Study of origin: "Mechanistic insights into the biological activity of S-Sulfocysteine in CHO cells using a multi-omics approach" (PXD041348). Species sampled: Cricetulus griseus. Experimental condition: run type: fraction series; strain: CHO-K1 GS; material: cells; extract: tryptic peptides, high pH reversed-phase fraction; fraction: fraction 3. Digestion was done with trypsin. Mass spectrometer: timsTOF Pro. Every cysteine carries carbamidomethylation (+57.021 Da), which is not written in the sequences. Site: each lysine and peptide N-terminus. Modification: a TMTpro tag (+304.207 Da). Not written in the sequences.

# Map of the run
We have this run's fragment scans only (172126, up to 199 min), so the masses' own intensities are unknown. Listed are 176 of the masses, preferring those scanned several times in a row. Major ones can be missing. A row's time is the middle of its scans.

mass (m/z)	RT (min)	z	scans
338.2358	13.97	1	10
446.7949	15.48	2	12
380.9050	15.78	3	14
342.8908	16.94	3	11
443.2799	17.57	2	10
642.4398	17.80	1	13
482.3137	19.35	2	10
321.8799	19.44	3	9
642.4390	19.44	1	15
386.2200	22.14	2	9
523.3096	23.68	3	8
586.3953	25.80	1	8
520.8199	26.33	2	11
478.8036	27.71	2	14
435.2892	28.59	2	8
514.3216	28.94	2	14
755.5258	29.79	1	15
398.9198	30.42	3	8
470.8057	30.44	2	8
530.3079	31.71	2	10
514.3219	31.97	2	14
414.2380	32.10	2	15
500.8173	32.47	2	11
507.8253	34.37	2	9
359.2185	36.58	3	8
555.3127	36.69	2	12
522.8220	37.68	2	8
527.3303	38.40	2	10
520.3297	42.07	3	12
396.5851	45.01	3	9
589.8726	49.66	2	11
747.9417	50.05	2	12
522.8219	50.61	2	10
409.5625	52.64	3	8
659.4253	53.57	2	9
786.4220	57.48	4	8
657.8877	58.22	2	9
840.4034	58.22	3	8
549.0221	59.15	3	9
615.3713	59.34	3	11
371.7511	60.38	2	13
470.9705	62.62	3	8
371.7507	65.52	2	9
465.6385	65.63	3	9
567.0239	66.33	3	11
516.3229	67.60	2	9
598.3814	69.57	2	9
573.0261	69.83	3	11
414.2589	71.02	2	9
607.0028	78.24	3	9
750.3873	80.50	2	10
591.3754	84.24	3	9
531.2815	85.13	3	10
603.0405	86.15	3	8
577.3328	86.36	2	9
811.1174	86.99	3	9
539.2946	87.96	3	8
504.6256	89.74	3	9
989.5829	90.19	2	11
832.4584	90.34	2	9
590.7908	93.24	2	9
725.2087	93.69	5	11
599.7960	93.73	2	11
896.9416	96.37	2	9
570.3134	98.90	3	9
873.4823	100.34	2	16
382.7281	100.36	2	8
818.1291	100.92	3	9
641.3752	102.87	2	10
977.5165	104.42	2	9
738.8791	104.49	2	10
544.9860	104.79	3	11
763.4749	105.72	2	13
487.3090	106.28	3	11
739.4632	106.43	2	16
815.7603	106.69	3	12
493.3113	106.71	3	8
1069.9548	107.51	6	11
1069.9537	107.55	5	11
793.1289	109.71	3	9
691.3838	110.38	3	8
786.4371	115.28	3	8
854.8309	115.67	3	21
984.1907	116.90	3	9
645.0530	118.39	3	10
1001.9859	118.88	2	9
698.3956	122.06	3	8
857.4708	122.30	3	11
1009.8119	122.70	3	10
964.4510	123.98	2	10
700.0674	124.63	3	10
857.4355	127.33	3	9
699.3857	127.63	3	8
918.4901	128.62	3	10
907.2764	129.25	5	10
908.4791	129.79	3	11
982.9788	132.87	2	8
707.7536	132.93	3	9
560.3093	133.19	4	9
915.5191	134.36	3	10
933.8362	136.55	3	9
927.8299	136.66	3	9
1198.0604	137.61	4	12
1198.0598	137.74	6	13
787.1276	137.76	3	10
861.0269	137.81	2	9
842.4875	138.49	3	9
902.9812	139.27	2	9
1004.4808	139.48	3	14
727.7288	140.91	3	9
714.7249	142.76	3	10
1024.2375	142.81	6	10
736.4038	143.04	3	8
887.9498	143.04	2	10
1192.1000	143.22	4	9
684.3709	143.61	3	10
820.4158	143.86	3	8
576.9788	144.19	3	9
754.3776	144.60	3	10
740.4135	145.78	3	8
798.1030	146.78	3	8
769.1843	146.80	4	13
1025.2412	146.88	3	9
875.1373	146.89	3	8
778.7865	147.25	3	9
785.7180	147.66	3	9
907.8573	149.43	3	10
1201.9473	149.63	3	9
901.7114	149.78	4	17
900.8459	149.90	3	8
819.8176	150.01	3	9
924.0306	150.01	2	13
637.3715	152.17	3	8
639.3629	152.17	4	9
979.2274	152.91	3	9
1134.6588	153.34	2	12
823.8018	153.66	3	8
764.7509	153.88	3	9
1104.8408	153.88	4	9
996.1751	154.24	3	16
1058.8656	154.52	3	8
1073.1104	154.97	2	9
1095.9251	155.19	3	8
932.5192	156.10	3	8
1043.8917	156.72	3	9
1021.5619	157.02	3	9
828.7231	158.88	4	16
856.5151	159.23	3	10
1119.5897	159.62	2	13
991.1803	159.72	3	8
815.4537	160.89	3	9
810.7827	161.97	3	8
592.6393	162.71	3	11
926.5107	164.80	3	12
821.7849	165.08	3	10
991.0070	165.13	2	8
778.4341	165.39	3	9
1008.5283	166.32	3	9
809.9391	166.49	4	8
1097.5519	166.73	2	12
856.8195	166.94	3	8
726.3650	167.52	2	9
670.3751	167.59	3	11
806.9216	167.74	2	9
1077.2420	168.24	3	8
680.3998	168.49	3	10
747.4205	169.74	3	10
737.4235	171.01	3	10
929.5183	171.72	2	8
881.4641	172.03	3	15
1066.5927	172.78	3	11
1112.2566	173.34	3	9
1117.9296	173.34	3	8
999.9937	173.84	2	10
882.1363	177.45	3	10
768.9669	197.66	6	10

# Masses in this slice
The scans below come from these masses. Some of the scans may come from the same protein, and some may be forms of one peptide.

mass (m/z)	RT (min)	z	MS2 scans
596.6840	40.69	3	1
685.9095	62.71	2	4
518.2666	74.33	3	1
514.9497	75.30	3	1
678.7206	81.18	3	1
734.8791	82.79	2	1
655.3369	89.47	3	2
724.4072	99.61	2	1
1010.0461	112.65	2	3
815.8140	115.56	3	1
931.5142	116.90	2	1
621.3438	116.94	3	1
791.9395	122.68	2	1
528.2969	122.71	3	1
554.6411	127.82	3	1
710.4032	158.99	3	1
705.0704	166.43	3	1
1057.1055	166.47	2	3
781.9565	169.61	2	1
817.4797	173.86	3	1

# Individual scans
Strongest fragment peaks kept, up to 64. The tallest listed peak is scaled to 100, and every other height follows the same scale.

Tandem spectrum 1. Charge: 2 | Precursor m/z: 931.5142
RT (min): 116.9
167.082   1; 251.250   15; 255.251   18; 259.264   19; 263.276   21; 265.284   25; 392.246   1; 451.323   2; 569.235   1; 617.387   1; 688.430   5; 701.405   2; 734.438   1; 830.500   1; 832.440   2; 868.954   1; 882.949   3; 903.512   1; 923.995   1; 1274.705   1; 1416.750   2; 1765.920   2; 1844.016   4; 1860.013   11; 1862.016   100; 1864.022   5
ID: SPELVEAMYSK, 90%
Peak assignments:
precursor	1862.02
y4	832.44
y3	701.41
y1	451.32
b1	392.25
b5	830.50

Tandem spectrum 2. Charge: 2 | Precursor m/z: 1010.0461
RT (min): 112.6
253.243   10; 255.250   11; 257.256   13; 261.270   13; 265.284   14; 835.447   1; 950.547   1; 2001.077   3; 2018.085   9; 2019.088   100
ID: DTSNIFSPSDSLK, 60%
Peak assignments:
precursor	2019.09
b5	835.45
y6	950.55

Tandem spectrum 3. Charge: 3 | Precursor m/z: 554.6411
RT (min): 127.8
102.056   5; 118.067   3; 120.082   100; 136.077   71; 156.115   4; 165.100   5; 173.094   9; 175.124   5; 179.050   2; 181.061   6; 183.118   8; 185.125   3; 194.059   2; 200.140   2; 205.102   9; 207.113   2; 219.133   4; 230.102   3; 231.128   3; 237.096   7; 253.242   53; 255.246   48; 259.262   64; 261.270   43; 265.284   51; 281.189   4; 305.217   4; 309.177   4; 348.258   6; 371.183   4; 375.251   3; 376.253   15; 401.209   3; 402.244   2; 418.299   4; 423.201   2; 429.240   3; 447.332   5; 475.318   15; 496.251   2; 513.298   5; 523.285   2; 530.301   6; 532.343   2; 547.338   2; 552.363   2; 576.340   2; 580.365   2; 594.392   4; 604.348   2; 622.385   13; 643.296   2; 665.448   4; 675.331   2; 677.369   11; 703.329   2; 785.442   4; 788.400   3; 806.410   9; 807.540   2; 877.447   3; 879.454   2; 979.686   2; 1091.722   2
ID: AVFYAEFQNIR, 90%
Peak assignments:
immonium F	120.08
immonium Y	136.08
b1	376.25
b2	475.32
b3	622.39
y5	677.37
y6	806.41
y4	530.30
a1	348.26
immonium E	102.06
b4	785.44
a3	594.39
y6-H2O	788.40
y7	877.45
y3	402.24

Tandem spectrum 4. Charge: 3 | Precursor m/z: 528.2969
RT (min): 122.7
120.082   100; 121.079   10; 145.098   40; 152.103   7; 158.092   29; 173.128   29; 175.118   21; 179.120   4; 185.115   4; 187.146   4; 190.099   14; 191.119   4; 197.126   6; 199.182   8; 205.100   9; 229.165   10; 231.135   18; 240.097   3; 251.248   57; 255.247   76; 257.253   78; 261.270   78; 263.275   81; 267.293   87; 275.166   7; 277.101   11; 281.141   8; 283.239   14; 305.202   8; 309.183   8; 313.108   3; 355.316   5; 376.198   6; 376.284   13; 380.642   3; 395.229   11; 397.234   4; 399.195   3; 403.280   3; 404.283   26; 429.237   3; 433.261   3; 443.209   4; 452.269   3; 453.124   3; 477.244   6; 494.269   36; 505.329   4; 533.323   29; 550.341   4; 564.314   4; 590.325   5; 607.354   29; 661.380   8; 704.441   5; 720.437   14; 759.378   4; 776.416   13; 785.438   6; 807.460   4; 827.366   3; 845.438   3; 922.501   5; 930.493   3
ID: VEQDSLLTAFR, 99%
Peak assignments:
immonium F	120.08
y4	494.27
y5	607.35
b2	533.32
y1-NH3	158.09
b1	404.28
y1	175.12
y6	720.44
a1	376.28
b4	776.42
y7-H2O++	395.23
b3	661.38
y3-NH3	376.20
y4-NH3	477.24
y8	922.50
y5-NH3	590.33
b4-NH3	759.38
a2	505.33
y7	807.46
b5-H2O	845.44

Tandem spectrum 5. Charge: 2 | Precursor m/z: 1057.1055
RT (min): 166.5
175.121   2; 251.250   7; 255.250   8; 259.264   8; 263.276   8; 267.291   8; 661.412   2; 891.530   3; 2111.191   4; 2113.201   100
ID: LSGVMVPAPIQDLEALR, 60%
Peak assignments:
precursor	2113.20
b6	891.53
y1	175.12
b4	661.41

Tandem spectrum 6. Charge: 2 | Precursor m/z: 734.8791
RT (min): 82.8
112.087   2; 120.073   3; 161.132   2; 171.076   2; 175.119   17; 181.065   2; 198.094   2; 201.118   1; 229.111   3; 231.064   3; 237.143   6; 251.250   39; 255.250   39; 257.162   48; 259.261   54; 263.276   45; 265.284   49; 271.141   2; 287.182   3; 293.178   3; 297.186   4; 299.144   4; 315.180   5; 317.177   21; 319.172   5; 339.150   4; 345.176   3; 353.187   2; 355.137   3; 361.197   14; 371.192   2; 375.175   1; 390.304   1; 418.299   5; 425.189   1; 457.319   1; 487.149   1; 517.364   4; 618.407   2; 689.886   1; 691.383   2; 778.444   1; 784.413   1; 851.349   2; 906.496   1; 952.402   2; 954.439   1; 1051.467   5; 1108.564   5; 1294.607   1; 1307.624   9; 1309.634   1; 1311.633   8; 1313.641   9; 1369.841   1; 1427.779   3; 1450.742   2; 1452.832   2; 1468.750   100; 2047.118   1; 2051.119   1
ID: IVTCQSDWR, 90%
Peak assignments:
precursor	1468.75
y1	175.12
y2	361.20
y8	1051.47
b7	1108.56
b1	418.30
b2	517.36
immonium R-NH3	112.09
y7	952.40
y6	851.35
b3	618.41
b4	778.44
a1	390.30
b5	906.50

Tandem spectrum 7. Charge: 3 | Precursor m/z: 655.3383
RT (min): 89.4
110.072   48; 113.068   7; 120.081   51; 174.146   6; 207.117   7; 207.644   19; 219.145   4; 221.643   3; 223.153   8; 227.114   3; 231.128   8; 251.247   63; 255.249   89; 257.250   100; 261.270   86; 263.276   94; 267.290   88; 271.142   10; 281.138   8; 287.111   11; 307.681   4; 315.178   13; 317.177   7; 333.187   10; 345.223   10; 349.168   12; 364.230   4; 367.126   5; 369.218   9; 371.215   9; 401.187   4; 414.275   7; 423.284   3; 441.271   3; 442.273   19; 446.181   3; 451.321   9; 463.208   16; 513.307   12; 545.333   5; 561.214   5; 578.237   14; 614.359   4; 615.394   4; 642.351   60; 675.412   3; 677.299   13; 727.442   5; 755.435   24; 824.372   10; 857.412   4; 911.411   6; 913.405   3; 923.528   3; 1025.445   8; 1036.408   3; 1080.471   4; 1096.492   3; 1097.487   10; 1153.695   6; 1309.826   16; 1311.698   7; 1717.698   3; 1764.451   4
ID: HAELIANSFVDQCR, 99%
Peak assignments:
b3	642.35
immonium F	120.08
immonium H	110.07
b4	755.44
b1	442.27
y3	463.21
y4	578.24
y5	677.30
b2	513.31
y6	824.37
b4-H2O++	369.22
y8	1025.45
a1	414.28
y7	911.41
y4-NH3	561.21
a4	727.44
a3	614.36
y9	1096.49
y3-NH3	446.18
b1++	221.64

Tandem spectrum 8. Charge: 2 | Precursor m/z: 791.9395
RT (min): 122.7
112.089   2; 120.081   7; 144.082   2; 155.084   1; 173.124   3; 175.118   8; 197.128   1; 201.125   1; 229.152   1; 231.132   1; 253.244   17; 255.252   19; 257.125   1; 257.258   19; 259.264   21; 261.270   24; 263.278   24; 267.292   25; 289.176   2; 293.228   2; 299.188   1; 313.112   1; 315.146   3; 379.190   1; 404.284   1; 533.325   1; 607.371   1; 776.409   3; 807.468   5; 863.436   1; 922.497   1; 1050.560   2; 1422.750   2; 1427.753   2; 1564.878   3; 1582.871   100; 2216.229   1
Same neutral mass as scan 4, in a different charge state and at about the same time. Recurring here: scan 4's b1, b2, b4, y1, y7 and y8.
ID: VEQDSLLTAFR, 90%
Peak assignments:
precursor	1582.87
y1	175.12
immonium F	120.08
y7	807.47
b4	776.41
y9	1050.56
b5	863.44
b1	404.28
y8	922.50
b2	533.33

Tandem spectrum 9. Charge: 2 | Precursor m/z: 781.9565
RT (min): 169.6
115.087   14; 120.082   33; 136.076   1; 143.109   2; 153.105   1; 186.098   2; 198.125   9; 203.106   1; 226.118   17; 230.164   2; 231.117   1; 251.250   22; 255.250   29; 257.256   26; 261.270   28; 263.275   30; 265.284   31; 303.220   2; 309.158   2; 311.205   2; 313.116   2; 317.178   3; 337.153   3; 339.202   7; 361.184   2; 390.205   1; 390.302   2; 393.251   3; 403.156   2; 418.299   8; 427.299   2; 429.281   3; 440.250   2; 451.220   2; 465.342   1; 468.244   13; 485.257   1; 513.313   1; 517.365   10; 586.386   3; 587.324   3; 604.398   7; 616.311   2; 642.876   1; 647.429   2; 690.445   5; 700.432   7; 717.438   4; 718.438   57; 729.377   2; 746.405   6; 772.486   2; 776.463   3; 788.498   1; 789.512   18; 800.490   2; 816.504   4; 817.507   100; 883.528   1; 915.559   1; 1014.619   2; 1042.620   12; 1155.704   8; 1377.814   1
ID: IVSNVPQLEFL, 99%
Peak assignments:
b5	817.51
b4	718.44
immonium F	120.08
a5	789.51
int(PQ)	226.12
int(PQLE)	468.24
b7	1042.62
b2	517.37
int(PQ-CO)	198.13
b1	418.30
b8	1155.70
int(PQL)	339.20
b4-H2O	700.43
b3	604.40
y6	746.41
a4	690.45
b3-H2O	586.39
a1	390.30
a7	1014.62
y6-NH3	729.38
y3-H2O	390.21

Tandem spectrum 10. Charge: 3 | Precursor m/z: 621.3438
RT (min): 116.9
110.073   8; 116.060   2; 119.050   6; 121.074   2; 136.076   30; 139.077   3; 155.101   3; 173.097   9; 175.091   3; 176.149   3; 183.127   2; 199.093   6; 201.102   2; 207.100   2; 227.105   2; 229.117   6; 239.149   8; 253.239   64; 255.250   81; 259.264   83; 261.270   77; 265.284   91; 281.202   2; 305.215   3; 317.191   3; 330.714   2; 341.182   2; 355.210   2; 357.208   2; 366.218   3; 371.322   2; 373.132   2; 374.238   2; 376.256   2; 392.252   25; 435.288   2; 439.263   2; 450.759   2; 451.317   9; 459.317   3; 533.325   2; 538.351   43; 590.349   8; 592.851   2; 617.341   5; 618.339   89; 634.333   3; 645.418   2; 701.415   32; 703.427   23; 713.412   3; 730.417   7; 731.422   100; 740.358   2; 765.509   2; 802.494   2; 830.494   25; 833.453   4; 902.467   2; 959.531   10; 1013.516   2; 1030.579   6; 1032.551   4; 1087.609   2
The same neutral mass as scan 1, at another charge and at about the same time. Recurring here: scan 1's b1, b5, y1 and y3.
ID: SPELVEAMYSK, 99%
Peak assignments:
b4	731.42
b3	618.34
y2	538.35
y3	701.42
immonium Y	136.08
b5	830.49
b1	392.25
a4	703.43
b6	959.53
y1	451.32
a3	590.35
int(VE)	229.12
b7	1030.58
y6	1032.55
b4-H2O	713.41
cleaved tag	305.22
a5	802.49

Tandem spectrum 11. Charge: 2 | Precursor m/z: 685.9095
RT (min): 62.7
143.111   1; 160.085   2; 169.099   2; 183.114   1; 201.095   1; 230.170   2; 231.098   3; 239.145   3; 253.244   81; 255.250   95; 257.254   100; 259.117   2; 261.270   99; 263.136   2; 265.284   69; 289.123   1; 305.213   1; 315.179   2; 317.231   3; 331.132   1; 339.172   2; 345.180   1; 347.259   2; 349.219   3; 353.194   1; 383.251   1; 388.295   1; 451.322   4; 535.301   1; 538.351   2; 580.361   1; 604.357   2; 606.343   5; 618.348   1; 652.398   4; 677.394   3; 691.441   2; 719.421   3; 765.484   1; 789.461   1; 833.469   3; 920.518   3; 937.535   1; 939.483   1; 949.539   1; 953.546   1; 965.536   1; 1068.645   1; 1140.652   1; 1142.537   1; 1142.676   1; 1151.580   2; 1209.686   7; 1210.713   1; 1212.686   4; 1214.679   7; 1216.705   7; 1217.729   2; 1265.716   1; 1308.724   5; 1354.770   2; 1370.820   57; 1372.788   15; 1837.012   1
ID: TEALNSK, 90%
Peak assignments:
precursor	1370.82
b3	606.34
y3	652.40
y1	451.32
b4	719.42
precursor-NH3++	677.39
b5	833.47
b6	920.52
y2	538.35
cleaved tag	305.21
b2	535.30
y4	765.48

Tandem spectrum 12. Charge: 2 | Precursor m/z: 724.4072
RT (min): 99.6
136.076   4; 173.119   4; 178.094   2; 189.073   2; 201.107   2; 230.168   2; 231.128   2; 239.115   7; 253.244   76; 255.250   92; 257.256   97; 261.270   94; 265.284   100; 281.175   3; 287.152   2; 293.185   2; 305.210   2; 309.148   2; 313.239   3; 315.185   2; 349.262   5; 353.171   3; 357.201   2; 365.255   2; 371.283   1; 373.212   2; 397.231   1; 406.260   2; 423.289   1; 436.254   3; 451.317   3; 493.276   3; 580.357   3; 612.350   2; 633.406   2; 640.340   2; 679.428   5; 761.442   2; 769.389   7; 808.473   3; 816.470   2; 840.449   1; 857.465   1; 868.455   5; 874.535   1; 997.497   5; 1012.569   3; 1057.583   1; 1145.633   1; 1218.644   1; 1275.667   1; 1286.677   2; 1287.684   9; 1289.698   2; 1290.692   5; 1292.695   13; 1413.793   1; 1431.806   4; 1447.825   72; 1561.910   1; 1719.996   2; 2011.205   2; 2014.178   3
ID: MGFEVEK, 90%
Peak assignments:
b4	769.39
y3	679.43
b5	868.46
b6	997.50
y2	580.36
y6	1012.57
y4	808.47
y1	451.32
b2	493.28
b1	436.25
b3	640.34
a3	612.35

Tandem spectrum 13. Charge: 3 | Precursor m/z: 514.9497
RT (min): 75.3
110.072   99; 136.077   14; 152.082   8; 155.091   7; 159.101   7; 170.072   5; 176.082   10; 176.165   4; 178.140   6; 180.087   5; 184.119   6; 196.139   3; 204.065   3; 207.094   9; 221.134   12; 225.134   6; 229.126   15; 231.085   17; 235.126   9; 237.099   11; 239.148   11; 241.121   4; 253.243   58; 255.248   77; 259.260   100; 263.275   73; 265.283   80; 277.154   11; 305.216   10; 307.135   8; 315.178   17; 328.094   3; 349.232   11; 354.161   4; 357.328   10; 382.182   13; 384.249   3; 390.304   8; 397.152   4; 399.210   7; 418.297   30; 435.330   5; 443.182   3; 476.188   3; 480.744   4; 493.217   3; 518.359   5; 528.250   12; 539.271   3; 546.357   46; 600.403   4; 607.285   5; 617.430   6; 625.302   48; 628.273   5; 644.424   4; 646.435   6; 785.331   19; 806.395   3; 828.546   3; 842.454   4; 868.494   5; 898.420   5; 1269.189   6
ID: LQVLCPEHSR, 99%
Peak assignments:
immonium H	110.07
y5	625.30
b2	546.36
b1	418.30
y6	785.33
y3-NH3	382.18
y4	528.25
cleaved tag	305.22
a1	390.30
y3	399.21
a3	617.43
y5-H2O	607.29
a2	518.36
y7	898.42

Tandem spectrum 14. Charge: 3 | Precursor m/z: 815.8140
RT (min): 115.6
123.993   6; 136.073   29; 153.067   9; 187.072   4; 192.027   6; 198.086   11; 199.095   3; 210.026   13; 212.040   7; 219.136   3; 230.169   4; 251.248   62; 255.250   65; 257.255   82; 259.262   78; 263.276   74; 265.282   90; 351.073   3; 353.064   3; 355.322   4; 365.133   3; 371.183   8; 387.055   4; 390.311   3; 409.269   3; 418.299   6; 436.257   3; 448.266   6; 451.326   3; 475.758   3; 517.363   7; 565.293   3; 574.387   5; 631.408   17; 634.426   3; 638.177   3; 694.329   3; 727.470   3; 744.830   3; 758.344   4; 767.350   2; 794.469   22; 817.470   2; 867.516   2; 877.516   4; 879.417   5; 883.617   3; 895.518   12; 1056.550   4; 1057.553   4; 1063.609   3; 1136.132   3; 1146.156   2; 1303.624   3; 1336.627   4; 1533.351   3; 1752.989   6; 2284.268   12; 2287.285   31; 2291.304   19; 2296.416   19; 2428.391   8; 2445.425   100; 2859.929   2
ID: MEEQGLADASLLKK, 90%
Peak assignments:
b5	879.42
b10	1336.63
y1	451.33
b2	565.29
y6++	634.43
y2	883.62
b3	694.33
y8++	727.47
b1	436.26

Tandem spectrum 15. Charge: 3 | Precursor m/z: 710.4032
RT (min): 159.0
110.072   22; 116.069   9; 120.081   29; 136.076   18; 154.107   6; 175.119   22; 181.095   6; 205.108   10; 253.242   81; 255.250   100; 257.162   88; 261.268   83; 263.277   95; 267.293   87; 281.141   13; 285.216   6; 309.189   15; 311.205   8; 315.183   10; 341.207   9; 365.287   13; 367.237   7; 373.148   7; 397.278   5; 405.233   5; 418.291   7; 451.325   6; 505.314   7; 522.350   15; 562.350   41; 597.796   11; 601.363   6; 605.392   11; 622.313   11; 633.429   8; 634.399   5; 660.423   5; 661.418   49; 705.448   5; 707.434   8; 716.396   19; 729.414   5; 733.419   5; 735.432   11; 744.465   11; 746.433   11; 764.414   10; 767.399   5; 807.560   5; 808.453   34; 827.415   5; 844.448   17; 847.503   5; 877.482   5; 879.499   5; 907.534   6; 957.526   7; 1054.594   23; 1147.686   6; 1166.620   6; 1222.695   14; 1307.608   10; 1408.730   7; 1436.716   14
ID: LSGVM[Oxidation]VPAPIQDLEALR, 99%
Peak assignments:
b4	661.42
b3	562.35
b5	808.45
y9	1054.59
y1	175.12
y6	716.40
y7	844.45
y11	1222.70
int(PAPIQD)	622.31
b1	418.29
y8	957.53
b6	907.53
y5	601.36
y7-NH3	827.42

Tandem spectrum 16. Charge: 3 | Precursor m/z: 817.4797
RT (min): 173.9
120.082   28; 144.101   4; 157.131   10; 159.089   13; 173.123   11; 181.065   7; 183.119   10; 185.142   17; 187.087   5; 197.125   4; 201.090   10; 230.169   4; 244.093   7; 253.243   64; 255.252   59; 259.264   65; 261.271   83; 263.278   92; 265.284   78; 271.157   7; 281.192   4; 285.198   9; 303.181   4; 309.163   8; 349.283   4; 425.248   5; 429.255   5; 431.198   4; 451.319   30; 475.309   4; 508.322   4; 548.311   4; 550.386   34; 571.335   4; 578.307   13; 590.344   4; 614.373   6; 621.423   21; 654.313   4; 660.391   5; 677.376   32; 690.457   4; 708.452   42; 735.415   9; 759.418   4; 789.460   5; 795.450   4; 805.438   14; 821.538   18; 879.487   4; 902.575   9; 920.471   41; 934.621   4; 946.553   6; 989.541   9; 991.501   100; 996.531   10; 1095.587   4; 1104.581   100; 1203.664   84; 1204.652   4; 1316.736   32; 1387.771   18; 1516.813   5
ID: GESVQDALVLAELLSAVK, 99%
Peak assignments:
b8	1104.58
b7	991.50
y4	708.45
y2	550.39
b4	677.38
b10	1316.74
y1	451.32
y3	621.42
y5	821.54
b11	1387.77
b5	805.44
b3	578.31
int(QD)	244.09
b12	1516.81
y6	934.62

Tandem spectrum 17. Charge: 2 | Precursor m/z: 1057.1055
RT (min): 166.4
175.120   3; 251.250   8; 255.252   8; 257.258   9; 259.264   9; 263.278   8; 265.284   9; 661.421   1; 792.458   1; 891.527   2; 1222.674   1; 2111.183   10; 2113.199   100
Relative to scan 15, this peptide measures about 15.99 Da lighter. Recurring here: that scan's b4, y1 and y11. Moved by the same mass: that scan's b5 to 792.46, b6 to 891.53.
ID: LSGVMVPAPIQDLEALR, 90%
Peak assignments:
precursor	2113.20
y1	175.12
b6	891.53
y11	1222.67
b4	661.42
b5	792.46

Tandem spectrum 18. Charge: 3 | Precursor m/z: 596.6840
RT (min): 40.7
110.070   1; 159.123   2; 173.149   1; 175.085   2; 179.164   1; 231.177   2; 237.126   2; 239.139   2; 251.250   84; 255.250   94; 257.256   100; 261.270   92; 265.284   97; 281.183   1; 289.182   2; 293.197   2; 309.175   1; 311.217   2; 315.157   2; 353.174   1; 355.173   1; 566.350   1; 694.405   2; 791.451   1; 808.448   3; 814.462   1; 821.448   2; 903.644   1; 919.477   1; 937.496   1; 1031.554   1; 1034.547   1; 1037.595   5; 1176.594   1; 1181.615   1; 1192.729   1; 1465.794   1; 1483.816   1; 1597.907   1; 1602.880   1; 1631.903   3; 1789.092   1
ID: NKENQDK, 90%
Peak assignments:
y4	808.45
y3	694.41
y5	937.50
y2	566.35
y5-H2O	919.48

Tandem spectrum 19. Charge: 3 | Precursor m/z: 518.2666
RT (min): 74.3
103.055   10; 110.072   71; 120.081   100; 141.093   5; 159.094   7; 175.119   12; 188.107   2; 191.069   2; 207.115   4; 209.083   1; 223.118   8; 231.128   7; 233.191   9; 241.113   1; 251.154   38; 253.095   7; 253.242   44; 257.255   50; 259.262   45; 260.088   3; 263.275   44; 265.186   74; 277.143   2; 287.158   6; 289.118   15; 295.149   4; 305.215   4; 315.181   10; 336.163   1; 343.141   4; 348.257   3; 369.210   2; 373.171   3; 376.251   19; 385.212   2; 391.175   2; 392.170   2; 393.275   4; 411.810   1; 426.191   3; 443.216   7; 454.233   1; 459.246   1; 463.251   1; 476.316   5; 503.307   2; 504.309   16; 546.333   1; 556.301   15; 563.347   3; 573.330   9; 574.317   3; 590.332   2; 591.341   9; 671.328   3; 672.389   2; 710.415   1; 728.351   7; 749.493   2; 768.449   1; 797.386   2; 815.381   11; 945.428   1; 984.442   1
ID: AQSFSGDLMHR, 99%
Peak assignments:
immonium F	120.08
immonium H	110.07
b1	376.25
b2	504.31
y4	556.30
y1	175.12
y7	815.38
b3	591.34
b3-H2O	573.33
y6	728.35
y3	443.22
a2	476.32
cleaved tag	305.22
y2-NH3	295.15
a3	563.35
int(SGDL)	373.17
a1	348.26
y3-NH3	426.19
b3-NH3	574.32
y5	671.33
int(SGD)	260.09
y8-NH3	945.43

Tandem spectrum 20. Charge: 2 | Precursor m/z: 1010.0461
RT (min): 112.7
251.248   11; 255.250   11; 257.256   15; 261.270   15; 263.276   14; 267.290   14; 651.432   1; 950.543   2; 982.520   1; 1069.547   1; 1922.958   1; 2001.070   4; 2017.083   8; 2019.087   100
ID: DTSNIFSPSDSLK, 90%
Peak assignments:
precursor	2019.09
y6	950.54
b7	1069.55
y3	651.43
b6	982.52

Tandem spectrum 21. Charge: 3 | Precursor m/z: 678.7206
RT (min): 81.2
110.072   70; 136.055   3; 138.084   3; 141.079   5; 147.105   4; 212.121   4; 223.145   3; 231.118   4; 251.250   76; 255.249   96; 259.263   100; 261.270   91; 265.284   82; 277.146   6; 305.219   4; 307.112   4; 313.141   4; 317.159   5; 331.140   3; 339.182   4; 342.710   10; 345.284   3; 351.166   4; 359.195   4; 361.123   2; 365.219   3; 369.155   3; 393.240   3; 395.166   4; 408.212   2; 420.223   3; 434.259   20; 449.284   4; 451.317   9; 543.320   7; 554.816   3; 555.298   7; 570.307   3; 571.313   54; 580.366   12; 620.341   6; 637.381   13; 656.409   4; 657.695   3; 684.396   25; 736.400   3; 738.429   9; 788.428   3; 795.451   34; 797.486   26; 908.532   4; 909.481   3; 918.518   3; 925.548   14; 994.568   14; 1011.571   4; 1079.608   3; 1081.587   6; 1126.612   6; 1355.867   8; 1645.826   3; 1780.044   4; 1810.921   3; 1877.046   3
ID: EHLLQSNIGTGEK, 99%
Peak assignments:
immonium H	110.07
b2	571.31
y5	795.45
b4	797.49
b3	684.40
b1	434.26
b5	925.55
b6-H2O	994.57
y3	637.38
y2	580.37
y4	738.43
y1	451.32
a2	543.32
b7-NH3++	555.30
b7	1126.61
a3	656.41
y6	908.53

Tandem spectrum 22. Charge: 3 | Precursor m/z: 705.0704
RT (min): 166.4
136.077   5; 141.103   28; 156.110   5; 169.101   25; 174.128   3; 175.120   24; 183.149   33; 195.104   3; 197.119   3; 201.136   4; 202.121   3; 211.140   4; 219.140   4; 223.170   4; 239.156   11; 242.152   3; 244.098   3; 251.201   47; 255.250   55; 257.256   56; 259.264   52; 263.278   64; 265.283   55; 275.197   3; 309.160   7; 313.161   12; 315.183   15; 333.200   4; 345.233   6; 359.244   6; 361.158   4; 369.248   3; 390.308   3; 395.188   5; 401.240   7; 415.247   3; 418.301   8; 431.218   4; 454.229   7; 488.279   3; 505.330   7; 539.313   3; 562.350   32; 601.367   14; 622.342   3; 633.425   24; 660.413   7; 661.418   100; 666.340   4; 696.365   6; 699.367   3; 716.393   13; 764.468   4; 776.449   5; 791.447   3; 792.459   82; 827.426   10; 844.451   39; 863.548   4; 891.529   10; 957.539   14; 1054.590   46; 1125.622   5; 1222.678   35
Same neutral mass as scan 17, in a different charge state and at about the same time. Shared peaks include scan 17's b4, b5, b6, y1 and y11.
ID: LSGVMVPAPIQDLEALR, 99%
Peak assignments:
b4	661.42
b5	792.46
y9	1054.59
y7	844.45
y11	1222.68
b3	562.35
a4	633.43
y1	175.12
y8	957.54
y5	601.37
y6	716.39
b6	891.53
y7-NH3	827.43
b1	418.30
int(PIQD)	454.23
b2	505.33
y3	359.24
y10	1125.62
a5	764.47
y6-NH3	699.37
a1	390.31
int(IQ)	242.15
y4	488.28

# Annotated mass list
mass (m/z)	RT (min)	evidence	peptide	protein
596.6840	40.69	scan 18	NKENQDK	Atxn10
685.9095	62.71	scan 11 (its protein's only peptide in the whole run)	TEALNSK	Asdurf (rests on one peptide)
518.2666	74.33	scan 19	AQSFSGDLMHR	Tmem87a
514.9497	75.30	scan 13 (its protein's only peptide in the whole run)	LQVLCPEHSR	CXXC-type zinc finger protein 1 (A0A061IEH2) (rests on one peptide)
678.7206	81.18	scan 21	EHLLQSNIGTGEK	Rnf20
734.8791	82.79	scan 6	IVTCQSDWR	Tmem87a
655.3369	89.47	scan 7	HAELIANSFVDQCR	Atxn10
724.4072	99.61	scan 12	MGFEVEK	Atxn10
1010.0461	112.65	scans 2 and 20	DTSNIFSPSDSLK	Atxn10
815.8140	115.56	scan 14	MEEQGLADASLLKK	Atxn10
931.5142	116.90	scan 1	SPELVEAMYSK	Atxn10
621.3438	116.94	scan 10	SPELVEAMYSK	Atxn10
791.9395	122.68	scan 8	VEQDSLLTAFR	Atxn10
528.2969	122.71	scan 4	VEQDSLLTAFR	Atxn10
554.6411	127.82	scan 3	AVFYAEFQNIR	Tmem87a
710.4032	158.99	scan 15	LSGVM[Oxidation]VPAPIQDLEALR	Atxn10
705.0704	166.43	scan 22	LSGVMVPAPIQDLEALR	Atxn10
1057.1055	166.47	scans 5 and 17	LSGVMVPAPIQDLEALR	Atxn10
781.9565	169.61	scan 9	IVSNVPQLEFL	Alpha-tectorin (A0A9J7FTD6)
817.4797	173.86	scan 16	GESVQDALVLAELLSAVK	Tmem87a

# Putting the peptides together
- Scans 1, 4, 7, 8, 10, 12, 14, 15, 17, 18, 20 and 22: 8 peptides of Ataxin-10 (Atxn10, A0A9J7F631). These scans cover residues 11-27, 123-133, 227-237, 271-284, 346-358, 385-391 and 487-507 of its 523 residues. Scans 2 and 5 may belong here too.
- Scans 3, 6, 16 and 19: 4 peptides of Transmembrane protein 87A (Tmem87a, A0A8C2LJ03). These scans cover residues 138-148, 278-288, 291-308 and 433-441 of its 560 residues.